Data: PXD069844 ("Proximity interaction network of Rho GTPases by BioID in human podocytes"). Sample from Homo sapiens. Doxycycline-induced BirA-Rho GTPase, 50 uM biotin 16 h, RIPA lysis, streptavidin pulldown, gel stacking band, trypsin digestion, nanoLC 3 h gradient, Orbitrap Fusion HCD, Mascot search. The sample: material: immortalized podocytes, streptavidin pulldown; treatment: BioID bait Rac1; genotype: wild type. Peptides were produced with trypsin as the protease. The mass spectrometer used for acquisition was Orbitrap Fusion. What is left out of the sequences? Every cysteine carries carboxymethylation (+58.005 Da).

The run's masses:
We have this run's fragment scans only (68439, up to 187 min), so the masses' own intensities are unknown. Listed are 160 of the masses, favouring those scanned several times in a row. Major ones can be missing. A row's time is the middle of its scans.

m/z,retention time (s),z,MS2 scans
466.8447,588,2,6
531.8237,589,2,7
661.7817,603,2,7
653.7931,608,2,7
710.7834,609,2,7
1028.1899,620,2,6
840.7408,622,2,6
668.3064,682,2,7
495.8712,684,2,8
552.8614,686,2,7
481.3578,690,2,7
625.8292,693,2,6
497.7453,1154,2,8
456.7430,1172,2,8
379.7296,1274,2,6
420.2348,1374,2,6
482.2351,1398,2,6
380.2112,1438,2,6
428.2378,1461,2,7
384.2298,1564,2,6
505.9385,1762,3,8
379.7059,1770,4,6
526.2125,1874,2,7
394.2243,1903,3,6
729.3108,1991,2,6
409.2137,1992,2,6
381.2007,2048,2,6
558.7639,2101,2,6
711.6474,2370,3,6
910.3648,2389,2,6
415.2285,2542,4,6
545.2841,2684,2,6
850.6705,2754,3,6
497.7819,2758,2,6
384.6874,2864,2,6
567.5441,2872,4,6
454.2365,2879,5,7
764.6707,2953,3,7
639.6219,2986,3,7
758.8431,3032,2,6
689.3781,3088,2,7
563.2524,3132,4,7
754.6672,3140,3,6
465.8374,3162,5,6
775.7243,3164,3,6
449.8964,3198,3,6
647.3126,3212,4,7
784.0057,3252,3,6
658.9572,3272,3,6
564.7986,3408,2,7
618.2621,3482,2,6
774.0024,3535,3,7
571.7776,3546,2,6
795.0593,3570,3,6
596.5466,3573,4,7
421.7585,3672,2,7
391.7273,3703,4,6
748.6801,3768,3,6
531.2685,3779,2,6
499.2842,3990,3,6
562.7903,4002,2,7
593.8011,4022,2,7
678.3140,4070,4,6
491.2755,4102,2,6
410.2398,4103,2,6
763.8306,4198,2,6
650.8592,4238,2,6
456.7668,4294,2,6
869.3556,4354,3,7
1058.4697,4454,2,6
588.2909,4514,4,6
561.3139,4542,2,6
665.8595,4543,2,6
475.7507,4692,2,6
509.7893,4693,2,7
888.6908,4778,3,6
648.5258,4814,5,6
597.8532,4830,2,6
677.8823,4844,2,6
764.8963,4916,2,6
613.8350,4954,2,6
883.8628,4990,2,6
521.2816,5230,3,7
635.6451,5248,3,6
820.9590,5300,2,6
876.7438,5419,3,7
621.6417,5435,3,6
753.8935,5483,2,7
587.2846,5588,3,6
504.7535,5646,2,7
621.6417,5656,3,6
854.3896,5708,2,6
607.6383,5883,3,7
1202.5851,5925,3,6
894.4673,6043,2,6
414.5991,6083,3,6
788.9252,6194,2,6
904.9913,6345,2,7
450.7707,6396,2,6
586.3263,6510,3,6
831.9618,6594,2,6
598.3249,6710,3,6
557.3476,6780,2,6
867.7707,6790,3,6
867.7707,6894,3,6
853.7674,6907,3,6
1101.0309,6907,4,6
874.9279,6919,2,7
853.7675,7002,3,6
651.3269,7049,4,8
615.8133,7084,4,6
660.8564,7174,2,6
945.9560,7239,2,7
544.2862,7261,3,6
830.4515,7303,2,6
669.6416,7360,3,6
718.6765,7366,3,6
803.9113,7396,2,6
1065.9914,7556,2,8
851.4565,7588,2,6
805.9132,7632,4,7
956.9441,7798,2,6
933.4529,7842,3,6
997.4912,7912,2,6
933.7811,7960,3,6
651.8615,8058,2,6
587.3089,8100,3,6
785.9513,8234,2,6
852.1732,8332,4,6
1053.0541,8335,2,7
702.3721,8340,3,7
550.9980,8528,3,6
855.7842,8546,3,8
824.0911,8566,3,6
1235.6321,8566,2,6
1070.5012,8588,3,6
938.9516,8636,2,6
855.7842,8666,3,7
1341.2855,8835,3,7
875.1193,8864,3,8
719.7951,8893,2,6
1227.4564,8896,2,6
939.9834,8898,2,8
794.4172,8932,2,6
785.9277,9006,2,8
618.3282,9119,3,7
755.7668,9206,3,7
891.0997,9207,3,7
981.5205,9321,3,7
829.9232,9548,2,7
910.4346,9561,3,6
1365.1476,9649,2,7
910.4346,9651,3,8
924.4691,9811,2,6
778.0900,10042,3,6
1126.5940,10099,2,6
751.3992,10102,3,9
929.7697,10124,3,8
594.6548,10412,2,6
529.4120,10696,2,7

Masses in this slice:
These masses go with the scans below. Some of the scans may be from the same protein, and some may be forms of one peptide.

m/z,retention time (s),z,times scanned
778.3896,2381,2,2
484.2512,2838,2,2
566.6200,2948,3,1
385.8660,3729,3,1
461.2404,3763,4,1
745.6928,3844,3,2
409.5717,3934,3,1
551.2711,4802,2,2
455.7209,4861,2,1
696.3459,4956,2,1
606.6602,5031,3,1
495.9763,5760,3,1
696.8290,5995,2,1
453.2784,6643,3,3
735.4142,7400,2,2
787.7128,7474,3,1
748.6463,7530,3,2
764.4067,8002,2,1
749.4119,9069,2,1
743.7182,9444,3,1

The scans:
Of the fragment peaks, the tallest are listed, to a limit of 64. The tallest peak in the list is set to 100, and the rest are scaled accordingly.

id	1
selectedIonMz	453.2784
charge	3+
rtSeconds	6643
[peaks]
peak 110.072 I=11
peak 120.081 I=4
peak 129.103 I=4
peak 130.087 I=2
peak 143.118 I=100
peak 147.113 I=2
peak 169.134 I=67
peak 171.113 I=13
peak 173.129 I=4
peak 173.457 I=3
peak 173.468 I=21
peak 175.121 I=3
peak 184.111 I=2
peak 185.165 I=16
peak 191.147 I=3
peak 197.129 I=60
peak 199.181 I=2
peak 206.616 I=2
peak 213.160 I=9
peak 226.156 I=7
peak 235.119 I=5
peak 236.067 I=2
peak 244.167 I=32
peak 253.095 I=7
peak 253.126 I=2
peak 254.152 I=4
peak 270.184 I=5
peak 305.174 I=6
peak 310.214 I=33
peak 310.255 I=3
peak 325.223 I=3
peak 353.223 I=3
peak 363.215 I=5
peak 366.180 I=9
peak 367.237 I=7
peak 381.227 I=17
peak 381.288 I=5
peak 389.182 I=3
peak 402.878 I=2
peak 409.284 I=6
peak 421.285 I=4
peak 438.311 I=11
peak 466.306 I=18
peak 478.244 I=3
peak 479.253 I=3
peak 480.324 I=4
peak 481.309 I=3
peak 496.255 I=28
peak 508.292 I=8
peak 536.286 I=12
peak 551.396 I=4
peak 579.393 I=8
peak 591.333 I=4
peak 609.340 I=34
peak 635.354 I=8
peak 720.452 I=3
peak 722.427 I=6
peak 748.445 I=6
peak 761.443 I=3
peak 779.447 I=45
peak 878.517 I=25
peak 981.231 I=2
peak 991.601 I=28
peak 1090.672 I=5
Assignment: GIPVLVGLLDHPK (99%)
Protein: Catenin delta-1 (CTNND1, O60716)
Labelled peaks: {"a2": 143.12, "internal PV-CO": 169.13, "internal PV": 197.13, "y7": 779.45, "y5": 609.34, "internal IPV": 310.21, "y2": 244.17, "y4": 496.26, "y9": 991.60, "y8": 878.52, "internal PVLVG": 466.31, "y3": 381.23, "internal VL-CO": 185.17, "b2": 171.11, "Imm-H": 110.07, "internal LDH": 366.18, "internal VL": 213.16, "b6": 579.39, "b4": 367.24, "y2-H2O": 226.16, "internal DH": 253.10, "y6": 722.43, "y5++": 305.17, "internal PVLV": 409.28, "y3-H2O": 363.22, "internal LVG": 270.18, "y10": 1090.67, "internal HP": 235.12, "a6": 551.40, "y1-H2O": 129.10, "y5-H2O": 591.33, "b5": 480.32, "y7-H2O": 761.44, "y4-H2O": 478.24, "y1": 147.11, "y1-NH3": 130.09}

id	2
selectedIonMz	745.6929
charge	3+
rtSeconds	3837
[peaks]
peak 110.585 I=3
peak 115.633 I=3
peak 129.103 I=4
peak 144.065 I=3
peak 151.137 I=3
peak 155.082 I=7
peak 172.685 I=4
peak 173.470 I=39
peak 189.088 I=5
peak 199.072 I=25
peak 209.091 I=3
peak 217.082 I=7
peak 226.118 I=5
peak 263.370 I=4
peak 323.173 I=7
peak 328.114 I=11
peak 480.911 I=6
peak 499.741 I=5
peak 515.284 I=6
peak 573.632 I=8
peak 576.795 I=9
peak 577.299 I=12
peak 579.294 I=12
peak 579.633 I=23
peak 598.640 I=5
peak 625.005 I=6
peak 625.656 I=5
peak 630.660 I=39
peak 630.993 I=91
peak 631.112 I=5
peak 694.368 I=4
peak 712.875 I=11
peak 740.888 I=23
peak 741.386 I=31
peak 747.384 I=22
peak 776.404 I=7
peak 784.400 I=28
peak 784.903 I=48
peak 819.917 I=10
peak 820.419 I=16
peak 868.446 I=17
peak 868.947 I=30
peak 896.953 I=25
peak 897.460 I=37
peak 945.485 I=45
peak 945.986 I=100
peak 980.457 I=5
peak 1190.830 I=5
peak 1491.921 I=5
Assignment: DTEPGPASGGTLGPSGEEAPRPR (90%)
Protein: Protein MTSS 2 (MTSS2, Q765P7)
Labelled peaks: {"y20++ isotope": 945.99, "y16++ isotope": 784.90, "y20++": 945.49, "y20+++": 630.66, "y19++ isotope": 897.46, "y15++ isotope": 741.39, "y18++ isotope": 868.95, "y16++": 784.40, "b2-H2O": 199.07, "y19++": 896.95, "y15++": 740.89, "y18++": 868.45, "y17++ isotope": 820.42, "y11++ isotope": 577.30, "b3-H2O": 328.11, "y17++": 819.92, "y11++": 576.80, "b2": 217.08, "internal PGPA": 323.17, "internal GPA": 226.12, "a2": 189.09}

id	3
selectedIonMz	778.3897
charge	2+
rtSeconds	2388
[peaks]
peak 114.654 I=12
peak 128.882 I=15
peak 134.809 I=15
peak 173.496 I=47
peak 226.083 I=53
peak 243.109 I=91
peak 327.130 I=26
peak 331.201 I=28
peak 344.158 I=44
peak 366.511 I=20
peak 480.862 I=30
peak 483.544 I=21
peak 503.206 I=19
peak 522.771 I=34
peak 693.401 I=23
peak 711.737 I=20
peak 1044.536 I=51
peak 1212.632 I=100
Assignment: NQTPAPSAAQTSAPSK (90%)
Protein: Disco-interacting protein 2 homolog B (DIP2B, Q9P265)
Labelled peaks: {"y13": 1212.63, "b2": 243.11, "b2-NH3": 226.08, "y11": 1044.54, "b3": 344.16, "y11++": 522.77, "y3": 331.20, "b3-NH3": 327.13}

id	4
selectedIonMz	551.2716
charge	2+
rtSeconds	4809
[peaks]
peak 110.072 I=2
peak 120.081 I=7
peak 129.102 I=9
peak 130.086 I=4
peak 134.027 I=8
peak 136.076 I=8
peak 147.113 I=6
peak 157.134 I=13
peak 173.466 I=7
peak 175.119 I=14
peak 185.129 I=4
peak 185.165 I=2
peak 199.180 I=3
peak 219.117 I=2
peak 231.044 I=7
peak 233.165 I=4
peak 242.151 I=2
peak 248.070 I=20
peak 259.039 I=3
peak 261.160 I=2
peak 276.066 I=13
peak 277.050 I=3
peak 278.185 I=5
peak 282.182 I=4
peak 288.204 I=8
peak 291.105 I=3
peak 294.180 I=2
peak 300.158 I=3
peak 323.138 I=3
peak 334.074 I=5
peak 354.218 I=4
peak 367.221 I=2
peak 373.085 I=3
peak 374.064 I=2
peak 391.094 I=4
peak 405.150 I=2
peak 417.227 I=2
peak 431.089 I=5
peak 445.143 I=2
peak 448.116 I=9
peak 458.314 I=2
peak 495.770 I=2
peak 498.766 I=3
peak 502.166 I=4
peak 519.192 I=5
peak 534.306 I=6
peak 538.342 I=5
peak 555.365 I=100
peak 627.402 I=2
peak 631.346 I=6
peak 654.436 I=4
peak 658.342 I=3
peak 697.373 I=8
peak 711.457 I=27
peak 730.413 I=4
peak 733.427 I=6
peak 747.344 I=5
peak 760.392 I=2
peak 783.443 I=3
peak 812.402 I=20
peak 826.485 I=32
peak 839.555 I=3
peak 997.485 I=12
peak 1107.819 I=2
Assignment: NCDGVPALVR (99%)
Protein: Catenin delta-1 (CTNND1, O60716)
Labelled peaks: {"y5": 555.37, "y8": 826.49, "y7": 711.46, "a2": 248.07, "y1": 175.12, "b2": 276.07, "internal AL-CO": 157.13, "b4": 448.12, "b4-NH3": 431.09, "internal CDG": 334.07, "y5++": 278.19, "y5-NH3": 538.34, "internal AL": 185.13, "b3": 391.09, "internal PAL": 282.18, "y6": 654.44, "b2-NH3": 259.04, "internal CD": 277.05, "b3-H2O": 373.09, "b3-NH3": 374.06, "y4": 458.31}

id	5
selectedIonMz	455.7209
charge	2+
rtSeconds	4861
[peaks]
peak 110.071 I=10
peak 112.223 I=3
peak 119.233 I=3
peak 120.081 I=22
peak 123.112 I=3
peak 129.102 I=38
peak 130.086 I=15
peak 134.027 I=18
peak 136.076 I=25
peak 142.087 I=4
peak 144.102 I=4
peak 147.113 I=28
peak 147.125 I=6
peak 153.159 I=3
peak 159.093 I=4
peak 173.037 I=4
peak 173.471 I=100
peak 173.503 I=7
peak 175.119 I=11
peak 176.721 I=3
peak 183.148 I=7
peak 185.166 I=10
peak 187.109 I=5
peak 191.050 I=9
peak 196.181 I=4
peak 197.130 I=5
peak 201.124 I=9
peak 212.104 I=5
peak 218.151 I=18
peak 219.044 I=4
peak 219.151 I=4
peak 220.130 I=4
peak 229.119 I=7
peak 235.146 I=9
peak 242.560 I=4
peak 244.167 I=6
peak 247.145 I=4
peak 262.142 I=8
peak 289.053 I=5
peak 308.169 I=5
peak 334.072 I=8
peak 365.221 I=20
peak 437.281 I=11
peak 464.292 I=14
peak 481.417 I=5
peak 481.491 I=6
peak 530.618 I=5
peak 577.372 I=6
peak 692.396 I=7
Assignment: CGDLVFAK (99%)
Protein: Hepatoma-derived growth factor (HDGF, P51858)
Labelled peaks: {"y1-H2O": 129.10, "y1": 147.11, "Imm-F": 120.08, "y3": 365.22, "y2": 218.15, "a1": 134.03, "y1-NH3": 130.09, "y4": 464.29, "a2": 191.05, "y2-NH3": 201.12, "b3": 334.07, "y6": 692.40, "y5": 577.37, "b2": 219.04}

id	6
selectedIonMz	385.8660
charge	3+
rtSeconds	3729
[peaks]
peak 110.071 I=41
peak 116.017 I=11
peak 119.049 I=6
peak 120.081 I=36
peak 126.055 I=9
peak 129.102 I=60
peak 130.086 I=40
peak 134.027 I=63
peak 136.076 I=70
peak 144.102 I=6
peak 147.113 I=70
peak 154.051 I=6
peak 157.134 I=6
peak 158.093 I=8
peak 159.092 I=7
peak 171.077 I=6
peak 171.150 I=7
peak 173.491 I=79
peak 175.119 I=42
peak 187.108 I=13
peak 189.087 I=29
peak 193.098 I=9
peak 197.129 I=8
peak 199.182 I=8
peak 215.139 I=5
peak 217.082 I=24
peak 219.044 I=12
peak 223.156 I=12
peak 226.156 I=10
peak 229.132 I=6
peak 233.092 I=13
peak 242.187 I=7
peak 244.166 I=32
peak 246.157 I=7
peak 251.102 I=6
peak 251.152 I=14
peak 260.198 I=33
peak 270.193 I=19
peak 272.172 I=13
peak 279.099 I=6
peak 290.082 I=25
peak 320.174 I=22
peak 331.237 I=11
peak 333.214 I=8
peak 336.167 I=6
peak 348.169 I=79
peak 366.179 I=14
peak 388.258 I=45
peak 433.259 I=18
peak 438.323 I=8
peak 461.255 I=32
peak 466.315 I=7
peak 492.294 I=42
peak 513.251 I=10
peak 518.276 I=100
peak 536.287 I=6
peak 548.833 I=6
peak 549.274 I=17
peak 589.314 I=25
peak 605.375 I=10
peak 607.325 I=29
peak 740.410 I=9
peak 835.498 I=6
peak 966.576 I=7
Assignment: EVHLGACGALK (99%)
Protein: Catenin delta-1 (CTNND1, O60716)
Labelled peaks: {"b5-H2O": 518.28, "b3-H2O": 348.17, "y1": 147.11, "y1-H2O": 129.10, "y4": 388.26, "Imm-H": 110.07, "y1-NH3": 130.09, "y2": 260.20, "b4-H2O": 461.26, "b6": 607.33, "internal GAC": 290.08, "b6-H2O": 589.31, "y5": 549.27, "b3": 366.18, "y3": 331.24, "y2-H2O": 242.19, "b5": 536.29}

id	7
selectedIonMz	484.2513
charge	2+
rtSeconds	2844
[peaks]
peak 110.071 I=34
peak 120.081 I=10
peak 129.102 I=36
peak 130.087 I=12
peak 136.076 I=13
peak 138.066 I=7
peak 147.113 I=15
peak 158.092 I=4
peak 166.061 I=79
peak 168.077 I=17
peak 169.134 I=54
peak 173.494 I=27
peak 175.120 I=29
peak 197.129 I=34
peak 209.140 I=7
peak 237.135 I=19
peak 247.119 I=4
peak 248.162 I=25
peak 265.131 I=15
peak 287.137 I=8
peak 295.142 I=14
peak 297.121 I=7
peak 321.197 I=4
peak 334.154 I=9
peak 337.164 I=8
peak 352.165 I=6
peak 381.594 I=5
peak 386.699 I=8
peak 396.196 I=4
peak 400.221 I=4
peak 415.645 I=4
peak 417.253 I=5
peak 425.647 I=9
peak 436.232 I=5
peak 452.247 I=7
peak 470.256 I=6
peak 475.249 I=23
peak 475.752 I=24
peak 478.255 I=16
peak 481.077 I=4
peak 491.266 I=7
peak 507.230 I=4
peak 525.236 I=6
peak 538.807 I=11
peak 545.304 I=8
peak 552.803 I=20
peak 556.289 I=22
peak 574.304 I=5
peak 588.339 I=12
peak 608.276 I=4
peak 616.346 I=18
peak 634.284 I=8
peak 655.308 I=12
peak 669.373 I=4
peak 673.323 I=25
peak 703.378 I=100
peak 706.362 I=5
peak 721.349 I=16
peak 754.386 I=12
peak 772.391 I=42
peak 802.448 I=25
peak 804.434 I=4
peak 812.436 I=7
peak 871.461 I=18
Assignment: [+27.9949]-HVSAQLER (90%)
Protein: Catenin delta-1 (CTNND1, O60716)
Labelled peaks: {"y6": 703.38, "b1": 166.06, "Imm-H": 110.07, "y1": 175.12, "y7": 802.45, "parent-H2O++ isotope": 475.75, "parent-H2O++": 475.25, "a2": 237.14, "y5": 616.35, "b2": 265.13, "b3-H2O": 334.15, "y4": 545.30, "y2-NH3": 287.14, "a1": 138.07, "b3": 352.17, "y3": 417.25, "y1-NH3": 158.09, "b2-H2O": 247.12, "y3-NH3": 400.22}

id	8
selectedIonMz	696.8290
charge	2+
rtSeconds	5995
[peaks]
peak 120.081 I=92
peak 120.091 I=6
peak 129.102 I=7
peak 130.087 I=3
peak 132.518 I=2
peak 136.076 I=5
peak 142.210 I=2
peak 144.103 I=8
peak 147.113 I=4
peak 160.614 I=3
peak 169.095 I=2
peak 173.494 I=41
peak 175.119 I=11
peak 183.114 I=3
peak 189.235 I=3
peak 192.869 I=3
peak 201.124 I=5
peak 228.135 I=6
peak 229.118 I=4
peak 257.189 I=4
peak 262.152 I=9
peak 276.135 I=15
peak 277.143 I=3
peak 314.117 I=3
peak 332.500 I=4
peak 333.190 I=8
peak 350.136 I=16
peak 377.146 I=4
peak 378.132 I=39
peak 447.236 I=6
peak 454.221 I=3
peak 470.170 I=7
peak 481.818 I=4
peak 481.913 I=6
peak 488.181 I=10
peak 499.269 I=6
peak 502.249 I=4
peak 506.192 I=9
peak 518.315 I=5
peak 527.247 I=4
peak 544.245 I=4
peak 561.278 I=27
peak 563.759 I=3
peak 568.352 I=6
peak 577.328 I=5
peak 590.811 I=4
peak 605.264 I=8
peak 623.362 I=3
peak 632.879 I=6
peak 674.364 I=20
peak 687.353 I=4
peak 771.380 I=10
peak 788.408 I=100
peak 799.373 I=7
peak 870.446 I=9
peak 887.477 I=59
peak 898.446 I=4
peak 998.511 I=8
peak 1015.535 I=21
Assignment: [+27.9949]-SDFQVNLNNASR (75%); S[+27.9949]DFQVNLNNASR (10%)
The fragments leave the site open.
Protein: Catenin delta-1 (CTNND1, O60716)
Labelled peaks, assuming the first: {"y7": 788.41, "Imm-F": 120.08, "y8": 887.48, "b3": 378.13, "y5": 561.28, "y9": 1015.54, "y6": 674.36, "a3": 350.14, "internal FQ": 276.14, "y1": 175.12, "y7-NH3": 771.38, "b4-H2O": 488.18, "b4": 506.19, "y8-NH3": 870.45, "y2": 262.15, "b5": 605.26, "y9-NH3": 998.51, "y3": 333.19, "y9-H2O++": 499.27, "y4": 447.24, "internal QV": 228.14}

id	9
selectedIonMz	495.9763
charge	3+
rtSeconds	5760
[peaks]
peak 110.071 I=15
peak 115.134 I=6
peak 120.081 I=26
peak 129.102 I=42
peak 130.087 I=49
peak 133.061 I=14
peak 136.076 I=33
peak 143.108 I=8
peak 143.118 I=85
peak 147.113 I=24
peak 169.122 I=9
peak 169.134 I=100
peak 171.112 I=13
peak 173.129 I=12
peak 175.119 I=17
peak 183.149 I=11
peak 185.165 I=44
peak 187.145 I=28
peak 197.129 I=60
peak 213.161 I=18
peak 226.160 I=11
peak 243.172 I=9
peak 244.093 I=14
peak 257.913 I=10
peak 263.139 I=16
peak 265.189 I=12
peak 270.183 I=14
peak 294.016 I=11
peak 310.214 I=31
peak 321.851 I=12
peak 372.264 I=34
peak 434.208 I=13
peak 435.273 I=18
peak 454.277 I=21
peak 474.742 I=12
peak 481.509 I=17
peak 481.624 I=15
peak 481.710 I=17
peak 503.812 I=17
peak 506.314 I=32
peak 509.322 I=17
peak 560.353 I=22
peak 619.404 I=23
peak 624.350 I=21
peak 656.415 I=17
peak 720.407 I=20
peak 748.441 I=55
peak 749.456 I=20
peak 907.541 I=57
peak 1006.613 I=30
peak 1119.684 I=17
Relative to scan 1, the neutral mass is about 128.09 Da heavier. Recurring here: scan 1's b2 and y1. Moved by the same mass: scan 1's y2 to 372.26 (y3 here), y3 to 509.32 (y4 here), y4 to 624.35 (y5 here), y7 to 907.54 (y8 here), y8 to 1006.61 (y9 here).
Assignment: GIPVLVGLLDHPKK (99%)
Protein: Catenin delta-1 (CTNND1, O60716)
Labelled peaks: {"a2": 143.12, "y8": 907.54, "y1-NH3": 130.09, "y1-H2O": 129.10, "y3": 372.26, "internal IPV": 310.21, "y9": 1006.61, "y1": 147.11, "y10++": 560.35, "y8++": 454.28, "y5": 624.35, "y6-NH3": 720.41, "y9++": 503.81, "y10": 1119.68, "y4": 509.32, "Imm-H": 110.07, "internal LVG": 270.18, "b2": 171.11}

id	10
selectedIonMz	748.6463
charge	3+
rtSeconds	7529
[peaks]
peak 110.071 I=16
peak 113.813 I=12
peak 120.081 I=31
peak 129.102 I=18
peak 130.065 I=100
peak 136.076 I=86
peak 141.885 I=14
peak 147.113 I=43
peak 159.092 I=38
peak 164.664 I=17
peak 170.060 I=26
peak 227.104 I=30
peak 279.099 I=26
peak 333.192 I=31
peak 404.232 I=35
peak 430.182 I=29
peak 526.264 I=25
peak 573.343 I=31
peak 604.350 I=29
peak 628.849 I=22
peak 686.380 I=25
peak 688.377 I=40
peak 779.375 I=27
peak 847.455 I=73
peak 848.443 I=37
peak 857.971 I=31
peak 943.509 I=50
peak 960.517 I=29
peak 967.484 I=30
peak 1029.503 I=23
Assignment: no reliable match

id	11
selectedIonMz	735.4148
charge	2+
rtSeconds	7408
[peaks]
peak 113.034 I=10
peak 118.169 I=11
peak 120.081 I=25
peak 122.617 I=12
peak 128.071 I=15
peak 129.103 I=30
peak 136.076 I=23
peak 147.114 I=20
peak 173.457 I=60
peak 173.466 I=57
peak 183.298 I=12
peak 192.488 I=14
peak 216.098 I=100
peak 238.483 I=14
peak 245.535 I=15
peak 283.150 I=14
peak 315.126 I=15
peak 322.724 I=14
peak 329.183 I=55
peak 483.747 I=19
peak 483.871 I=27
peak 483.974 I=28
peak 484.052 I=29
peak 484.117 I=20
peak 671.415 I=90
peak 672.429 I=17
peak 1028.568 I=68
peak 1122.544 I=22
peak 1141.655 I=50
Assignment: TNLLDELPQSVLK (90%)
Protein: Serine/threonine-protein kinase VRK2 (VRK2, Q86Y07)
Labelled peaks: {"b2": 216.10, "y6": 671.42, "y9": 1028.57, "b3": 329.18, "y10": 1141.66, "y1-H2O": 129.10, "y1": 147.11}

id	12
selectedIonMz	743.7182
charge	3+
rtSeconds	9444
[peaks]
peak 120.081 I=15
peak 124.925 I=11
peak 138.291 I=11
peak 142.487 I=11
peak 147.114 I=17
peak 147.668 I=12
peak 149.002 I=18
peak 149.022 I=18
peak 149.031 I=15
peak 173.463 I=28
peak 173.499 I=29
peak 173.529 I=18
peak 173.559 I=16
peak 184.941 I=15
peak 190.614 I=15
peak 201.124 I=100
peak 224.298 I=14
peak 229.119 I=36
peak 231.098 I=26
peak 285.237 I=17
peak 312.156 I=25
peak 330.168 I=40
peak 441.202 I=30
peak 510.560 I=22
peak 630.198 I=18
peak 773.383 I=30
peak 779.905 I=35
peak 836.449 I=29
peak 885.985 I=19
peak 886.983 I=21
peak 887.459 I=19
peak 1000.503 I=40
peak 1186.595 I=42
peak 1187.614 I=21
Assignment: DLTEVITGTLWNLSSHDSIK (90%)
Protein: Catenin delta-1 (CTNND1, O60716)
Labelled peaks: {"a2": 201.12, "y10": 1186.60, "y9": 1000.50, "b3": 330.17, "b2": 229.12, "y14++": 779.91, "b4-H2O": 441.20, "y7": 773.38, "y15++": 836.45, "internal TE": 231.10, "b3-H2O": 312.16, "y16++": 885.99, "y1": 147.11}

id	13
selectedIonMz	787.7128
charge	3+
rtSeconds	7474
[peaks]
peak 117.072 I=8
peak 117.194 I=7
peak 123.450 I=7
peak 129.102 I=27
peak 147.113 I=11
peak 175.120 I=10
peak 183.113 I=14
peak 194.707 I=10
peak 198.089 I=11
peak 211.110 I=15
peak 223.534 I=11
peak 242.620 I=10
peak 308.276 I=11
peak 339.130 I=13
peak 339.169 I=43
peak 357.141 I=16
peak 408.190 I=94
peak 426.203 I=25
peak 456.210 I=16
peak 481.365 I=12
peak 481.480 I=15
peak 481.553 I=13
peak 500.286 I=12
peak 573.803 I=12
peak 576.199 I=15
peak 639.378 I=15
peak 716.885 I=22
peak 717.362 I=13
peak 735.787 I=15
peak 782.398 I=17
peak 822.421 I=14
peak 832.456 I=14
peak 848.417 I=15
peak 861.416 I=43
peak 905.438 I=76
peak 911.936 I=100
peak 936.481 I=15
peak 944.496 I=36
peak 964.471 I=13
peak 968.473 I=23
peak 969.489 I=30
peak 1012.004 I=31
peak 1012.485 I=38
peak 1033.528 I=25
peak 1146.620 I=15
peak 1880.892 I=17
Assignment: [-17.0265]-QVQSLTCEVDALKGTNESLER (99%)
Protein: Vimentin (VIM, P08670)
Labelled peaks: {"y16++": 911.94, "b4-H2O": 408.19, "y8": 905.44, "y15++": 861.42, "b3": 339.17, "y18++": 1012.00, "y9": 1033.53, "b4": 426.20, "y17++": 968.47, "b2": 211.11, "y10": 1146.62, "y7": 848.42, "a2": 183.11, "y10++": 573.80, "y1": 175.12}

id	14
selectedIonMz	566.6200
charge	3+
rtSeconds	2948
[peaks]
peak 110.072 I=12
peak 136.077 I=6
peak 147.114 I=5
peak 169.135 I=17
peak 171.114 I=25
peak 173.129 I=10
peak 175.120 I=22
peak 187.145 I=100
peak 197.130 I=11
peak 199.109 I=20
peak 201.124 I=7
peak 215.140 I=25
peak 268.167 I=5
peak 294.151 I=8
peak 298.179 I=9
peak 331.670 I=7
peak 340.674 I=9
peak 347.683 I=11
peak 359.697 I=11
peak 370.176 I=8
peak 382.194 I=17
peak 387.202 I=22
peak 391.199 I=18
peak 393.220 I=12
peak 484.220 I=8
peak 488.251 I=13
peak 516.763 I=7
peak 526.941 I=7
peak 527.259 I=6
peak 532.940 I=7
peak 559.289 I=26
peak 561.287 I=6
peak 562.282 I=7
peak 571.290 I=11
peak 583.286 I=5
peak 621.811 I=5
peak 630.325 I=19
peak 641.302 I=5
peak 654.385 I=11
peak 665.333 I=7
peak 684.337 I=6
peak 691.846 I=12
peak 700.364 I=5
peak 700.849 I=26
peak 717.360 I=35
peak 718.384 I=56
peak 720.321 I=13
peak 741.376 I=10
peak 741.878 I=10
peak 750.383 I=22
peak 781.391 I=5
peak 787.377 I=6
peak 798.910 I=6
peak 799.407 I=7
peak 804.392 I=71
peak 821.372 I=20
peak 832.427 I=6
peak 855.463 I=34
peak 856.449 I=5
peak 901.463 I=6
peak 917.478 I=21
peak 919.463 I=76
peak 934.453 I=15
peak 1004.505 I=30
Assignment: TPVASTHSISSAATPDR (99%)
Protein: MAP/microtubule affinity-regulating kinase 3 (MARK3, P27448)
Labelled peaks: {"y8": 804.39, "y7": 717.36, "y10": 1004.51, "y5": 559.29, "y14++": 700.85, "a2": 171.11, "y1": 175.12, "y15++": 750.38, "y3": 387.20, "y9": 917.48, "b2": 199.11, "y6": 630.33, "b8++": 391.20, "internal PV-CO": 169.14, "b8-H2O++": 382.19, "y4": 488.25, "y14-H2O++": 691.85, "Imm-H": 110.07, "y11++": 571.29, "internal PV": 197.13, "b7++": 347.68, "y15-H2O++ isotope": 741.88, "y15-H2O++": 741.38, "internal SI-CO": 173.13, "b3": 298.18, "y3-NH3": 370.18, "y13++": 665.33, "internal SI": 201.12, "y16++ isotope": 799.41, "y11-H2O++": 562.28, "y16+++": 532.94, "b12-H2O++": 561.29, "y16++": 798.91, "b8": 781.39, "y12++": 621.81, "internal PVA": 268.17}
Looks chimeric with: TISNPEVVM[+15.9949]K, 2+, precursor 567.30. Ions: y1 147.11, b2 215.14, y2 294.15, y3 393.22, y6 718.38, y7 832.43, y8 919.46

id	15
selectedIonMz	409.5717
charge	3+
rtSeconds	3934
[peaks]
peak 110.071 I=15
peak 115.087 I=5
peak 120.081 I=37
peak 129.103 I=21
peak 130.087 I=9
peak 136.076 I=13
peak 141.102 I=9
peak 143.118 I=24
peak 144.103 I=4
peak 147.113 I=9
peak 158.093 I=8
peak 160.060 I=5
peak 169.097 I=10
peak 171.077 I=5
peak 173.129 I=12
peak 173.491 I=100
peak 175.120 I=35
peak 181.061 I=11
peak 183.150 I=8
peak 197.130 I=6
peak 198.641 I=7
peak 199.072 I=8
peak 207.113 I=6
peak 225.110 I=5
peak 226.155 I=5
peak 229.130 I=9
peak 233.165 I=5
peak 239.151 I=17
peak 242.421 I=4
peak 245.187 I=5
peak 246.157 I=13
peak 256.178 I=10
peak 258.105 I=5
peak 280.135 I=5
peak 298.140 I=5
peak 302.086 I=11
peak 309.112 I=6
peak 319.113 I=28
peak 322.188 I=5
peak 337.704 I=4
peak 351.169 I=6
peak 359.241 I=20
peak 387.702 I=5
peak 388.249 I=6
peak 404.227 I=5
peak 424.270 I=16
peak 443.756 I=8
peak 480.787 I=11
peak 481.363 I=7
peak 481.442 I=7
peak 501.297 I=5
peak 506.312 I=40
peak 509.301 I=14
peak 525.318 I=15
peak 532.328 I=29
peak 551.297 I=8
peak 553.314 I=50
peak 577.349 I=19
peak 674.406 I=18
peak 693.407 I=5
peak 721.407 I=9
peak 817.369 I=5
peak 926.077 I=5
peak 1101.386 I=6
Assignment: VRPAEPAFLAR (99%)
Protein: Uncharacterized protein KIAA1143 (KIAA1143, Q96AT1)
Labelled peaks: {"b5": 553.31, "y4": 506.31, "b2-NH3++": 120.08, "y1": 175.12, "y3": 359.24, "y5": 577.35, "y6": 674.41, "b2-NH3": 239.15, "b4": 424.27, "a5": 525.32, "y2": 246.16, "b2": 256.18, "b7": 721.41, "y2-NH3": 229.13, "y1-NH3": 158.09, "internal PAE": 298.14, "a7": 693.41, "y6++": 337.70}

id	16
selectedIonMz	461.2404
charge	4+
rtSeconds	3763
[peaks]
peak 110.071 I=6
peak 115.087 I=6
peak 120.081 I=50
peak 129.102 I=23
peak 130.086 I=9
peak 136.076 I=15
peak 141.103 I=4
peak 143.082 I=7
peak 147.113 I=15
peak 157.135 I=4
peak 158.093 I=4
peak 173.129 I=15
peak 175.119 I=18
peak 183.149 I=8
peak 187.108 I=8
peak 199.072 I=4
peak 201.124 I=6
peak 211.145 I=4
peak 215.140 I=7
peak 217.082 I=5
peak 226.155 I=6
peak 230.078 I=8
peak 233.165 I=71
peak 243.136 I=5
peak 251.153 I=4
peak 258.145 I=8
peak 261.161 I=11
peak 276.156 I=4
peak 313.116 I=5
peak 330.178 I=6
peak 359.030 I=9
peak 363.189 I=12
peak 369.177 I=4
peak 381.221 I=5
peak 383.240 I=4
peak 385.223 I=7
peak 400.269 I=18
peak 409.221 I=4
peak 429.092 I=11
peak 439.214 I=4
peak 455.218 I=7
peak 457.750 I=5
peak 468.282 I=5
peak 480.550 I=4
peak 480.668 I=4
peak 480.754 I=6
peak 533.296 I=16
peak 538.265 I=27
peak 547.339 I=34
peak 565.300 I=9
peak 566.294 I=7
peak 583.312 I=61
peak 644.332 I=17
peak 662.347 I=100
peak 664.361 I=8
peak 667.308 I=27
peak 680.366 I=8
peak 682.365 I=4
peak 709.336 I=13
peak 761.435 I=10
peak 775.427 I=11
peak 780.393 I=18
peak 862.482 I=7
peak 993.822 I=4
Assignment: KPIEDPANDTVDFPKR (99%)
Protein: Catenin delta-1 (CTNND1, O60716)
Labelled peaks: {"b5": 583.31, "Imm-F": 120.08, "y4": 547.34, "y1": 175.12, "y3": 400.27, "internal TV-CO": 173.13, "y6": 761.44, "b5-H2O": 565.30, "internal ND": 230.08, "internal PI-CO": 183.15, "b6": 680.37, "y7": 862.48, "internal PIED": 455.22, "internal IE-CO": 215.14, "internal TV": 201.12, "b2": 226.16, "y6++": 381.22, "internal IE": 243.14, "internal DT": 217.08, "b4": 468.28, "internal PI": 211.15, "y1-NH3": 158.09, "internal DT-H2O": 199.07, "y3-NH3": 383.24}

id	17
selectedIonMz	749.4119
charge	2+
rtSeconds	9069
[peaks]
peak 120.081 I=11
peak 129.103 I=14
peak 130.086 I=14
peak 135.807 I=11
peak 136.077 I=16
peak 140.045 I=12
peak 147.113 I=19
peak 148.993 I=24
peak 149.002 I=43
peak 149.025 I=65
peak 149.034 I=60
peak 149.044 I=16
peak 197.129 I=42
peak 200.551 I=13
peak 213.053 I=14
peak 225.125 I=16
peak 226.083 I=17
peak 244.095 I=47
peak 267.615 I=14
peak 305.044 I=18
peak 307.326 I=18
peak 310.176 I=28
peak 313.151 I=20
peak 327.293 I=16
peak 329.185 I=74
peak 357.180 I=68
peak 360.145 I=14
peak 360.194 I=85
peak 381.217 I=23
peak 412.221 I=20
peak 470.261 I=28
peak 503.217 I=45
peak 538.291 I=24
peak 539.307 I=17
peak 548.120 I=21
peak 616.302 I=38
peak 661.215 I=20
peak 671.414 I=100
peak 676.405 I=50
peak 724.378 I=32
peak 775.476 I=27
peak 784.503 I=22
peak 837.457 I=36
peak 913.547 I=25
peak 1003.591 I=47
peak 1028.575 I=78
Compared with scan 11, the neutral mass is about 27.99 Da heavier. Recurring here: that scan's y1, y6 and y9. Shifted by that mass: scan 11's b2 to 244.10, b3 to 357.18.
Assignment: [+27.9949]-TNLLDELPQSVLK (85%)
Protein: Serine/threonine-protein kinase VRK2 (VRK2, Q86Y07)
Labelled peaks: {"y6": 671.41, "y9": 1028.58, "a3": 329.19, "b3": 357.18, "b2": 244.10, "b4": 470.26, "y8": 913.55, "y7": 784.50, "internal PQS": 313.15, "internal PQSV": 412.22, "y1": 147.11, "b2-H2O": 226.08, "y1-NH3": 130.09, "y1-H2O": 129.10}

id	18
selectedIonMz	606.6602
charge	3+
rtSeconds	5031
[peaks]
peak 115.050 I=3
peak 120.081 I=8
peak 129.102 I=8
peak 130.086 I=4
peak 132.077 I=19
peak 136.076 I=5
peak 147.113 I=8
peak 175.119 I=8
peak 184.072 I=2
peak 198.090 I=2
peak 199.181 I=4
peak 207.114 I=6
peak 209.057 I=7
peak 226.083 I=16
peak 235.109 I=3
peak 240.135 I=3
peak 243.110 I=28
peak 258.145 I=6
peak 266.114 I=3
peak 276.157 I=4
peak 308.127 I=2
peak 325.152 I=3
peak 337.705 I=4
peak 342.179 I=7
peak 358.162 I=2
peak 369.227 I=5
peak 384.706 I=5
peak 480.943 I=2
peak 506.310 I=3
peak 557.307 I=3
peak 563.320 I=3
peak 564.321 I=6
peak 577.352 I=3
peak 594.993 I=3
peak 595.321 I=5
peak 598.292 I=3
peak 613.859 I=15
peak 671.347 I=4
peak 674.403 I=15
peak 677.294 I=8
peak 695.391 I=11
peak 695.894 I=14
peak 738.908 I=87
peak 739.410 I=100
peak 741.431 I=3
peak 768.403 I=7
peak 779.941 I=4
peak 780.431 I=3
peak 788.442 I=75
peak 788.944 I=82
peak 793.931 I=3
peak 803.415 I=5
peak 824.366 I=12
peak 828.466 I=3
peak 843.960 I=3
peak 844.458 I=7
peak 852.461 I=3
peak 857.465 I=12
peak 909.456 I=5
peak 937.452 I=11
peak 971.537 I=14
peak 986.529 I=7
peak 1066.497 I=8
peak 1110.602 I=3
Compared with scan 15, the neutral mass is about 591.27 Da heavier. Shared peaks include scan 15's y1, y4, y5, y6 and y6++.
Assignment: NQVSYVRPAEPAFLAR (99%)
Protein: Uncharacterized protein KIAA1143 (KIAA1143, Q96AT1)
Labelled peaks: {"y13++ isotope": 739.41, "y13++": 738.91, "y14++ isotope": 788.94, "y14++": 788.44, "b2": 243.11, "b2-NH3": 226.08, "y6": 674.40, "y11++": 613.86, "y9": 971.54, "y12++ isotope": 695.89, "y8-NH3": 857.47, "y12++": 695.39, "y1": 175.12, "Imm-F": 120.08, "y15-NH3++ isotope": 844.46, "b3": 342.18, "y10++": 564.32, "Imm-Y": 136.08, "y6++": 337.71, "y15-NH3++": 843.96, "y4": 506.31, "y5": 577.35, "b3-NH3": 325.15, "y10-NH3": 1110.60, "y15++": 852.46}
Looks chimeric with: RDEFEFLEK, 2+, precursor 606.80. Ions: y1 147.11, y2 276.16, b5 677.29, b6 824.37, b7 937.45, b8 1066.50

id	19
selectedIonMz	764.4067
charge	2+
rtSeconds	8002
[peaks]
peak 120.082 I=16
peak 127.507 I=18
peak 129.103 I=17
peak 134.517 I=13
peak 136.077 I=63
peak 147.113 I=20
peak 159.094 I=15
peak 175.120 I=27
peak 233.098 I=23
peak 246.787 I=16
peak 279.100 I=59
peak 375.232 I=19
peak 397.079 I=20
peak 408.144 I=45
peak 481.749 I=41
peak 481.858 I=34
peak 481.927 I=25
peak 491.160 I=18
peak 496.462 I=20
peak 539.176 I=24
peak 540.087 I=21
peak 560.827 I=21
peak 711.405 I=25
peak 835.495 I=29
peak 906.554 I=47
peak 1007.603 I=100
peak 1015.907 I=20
Assignment: YDEITATYLLLGR (99%)
Protein: MAP/microtubule affinity-regulating kinase 3 (MARK3, P27448)
Labelled peaks: {"y9": 1007.60, "Imm-Y": 136.08, "b2": 279.10, "y8": 906.55, "b3": 408.14, "y7": 835.50, "y1": 175.12}

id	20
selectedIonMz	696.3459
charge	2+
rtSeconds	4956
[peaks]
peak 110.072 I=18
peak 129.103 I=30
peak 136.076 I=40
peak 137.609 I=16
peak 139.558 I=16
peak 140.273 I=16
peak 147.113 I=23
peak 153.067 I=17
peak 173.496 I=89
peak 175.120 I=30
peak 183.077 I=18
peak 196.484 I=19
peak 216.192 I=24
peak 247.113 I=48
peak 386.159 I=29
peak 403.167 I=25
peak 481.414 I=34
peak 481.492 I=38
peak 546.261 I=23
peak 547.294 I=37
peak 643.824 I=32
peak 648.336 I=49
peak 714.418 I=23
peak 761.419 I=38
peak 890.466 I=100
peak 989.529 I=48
Assignment: CIQVEITPTSSR (99%)
Protein: Isoform 3 of Hyccin (HYCC1, Q9BYI3-3) (or a close relative)
Labelled peaks: {"y8": 890.47, "y6": 648.34, "a2": 247.11, "y9": 989.53, "y7": 761.42, "y5": 547.29, "y1": 175.12, "b3": 403.17}

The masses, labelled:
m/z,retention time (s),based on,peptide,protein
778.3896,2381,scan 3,NQTPAPSAAQTSAPSK,DIP2B
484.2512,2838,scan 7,[+27.9949]-HVSAQLER,CTNND1
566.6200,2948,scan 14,TPVASTHSISSAATPDR,MARK3
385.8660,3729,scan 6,EVHLGACGALK,CTNND1
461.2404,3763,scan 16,KPIEDPANDTVDFPKR,CTNND1
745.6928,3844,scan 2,DTEPGPASGGTLGPSGEEAPRPR,MTSS2
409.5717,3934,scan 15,VRPAEPAFLAR,KIAA1143
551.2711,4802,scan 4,NCDGVPALVR,CTNND1
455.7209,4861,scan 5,CGDLVFAK,HDGF
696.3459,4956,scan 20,CIQVEITPTSSR,HYCC1 (or a close relative)
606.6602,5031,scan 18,NQVSYVRPAEPAFLAR,KIAA1143
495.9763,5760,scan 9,GIPVLVGLLDHPKK,CTNND1
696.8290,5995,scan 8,[+27.9949]-SDFQVNLNNASR (site uncertain),CTNND1
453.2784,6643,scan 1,GIPVLVGLLDHPK,CTNND1
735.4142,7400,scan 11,TNLLDELPQSVLK,VRK2
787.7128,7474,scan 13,[-17.0265]-QVQSLTCEVDALKGTNESLER,VIM
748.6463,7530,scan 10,unknown,-
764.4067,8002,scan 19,YDEITATYLLLGR,MARK3
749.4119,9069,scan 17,[+27.9949]-TNLLDELPQSVLK,VRK2
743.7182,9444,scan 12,DLTEVITGTLWNLSSHDSIK,CTNND1

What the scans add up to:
- Scans 1, 4, 6, 7, 8, 9, 12 and 16: 8 peptides of Catenin delta-1 (CTNND1, O60716). These scans cover residues 36-43, 409-433, 449-458, 467-486, 634-649 and 847-858 of its 968 residues.
- Scans 14 and 19: 2 peptides of MAP/microtubule affinity-regulating kinase 3 (MARK3, P27448). These scans cover residues 354-366 and 536-552 of its 753 residues.
- Scans 15 and 18: 2 peptides of Uncharacterized protein KIAA1143 (KIAA1143, Q96AT1). These scans cover residues 5-20 of its 154 residues.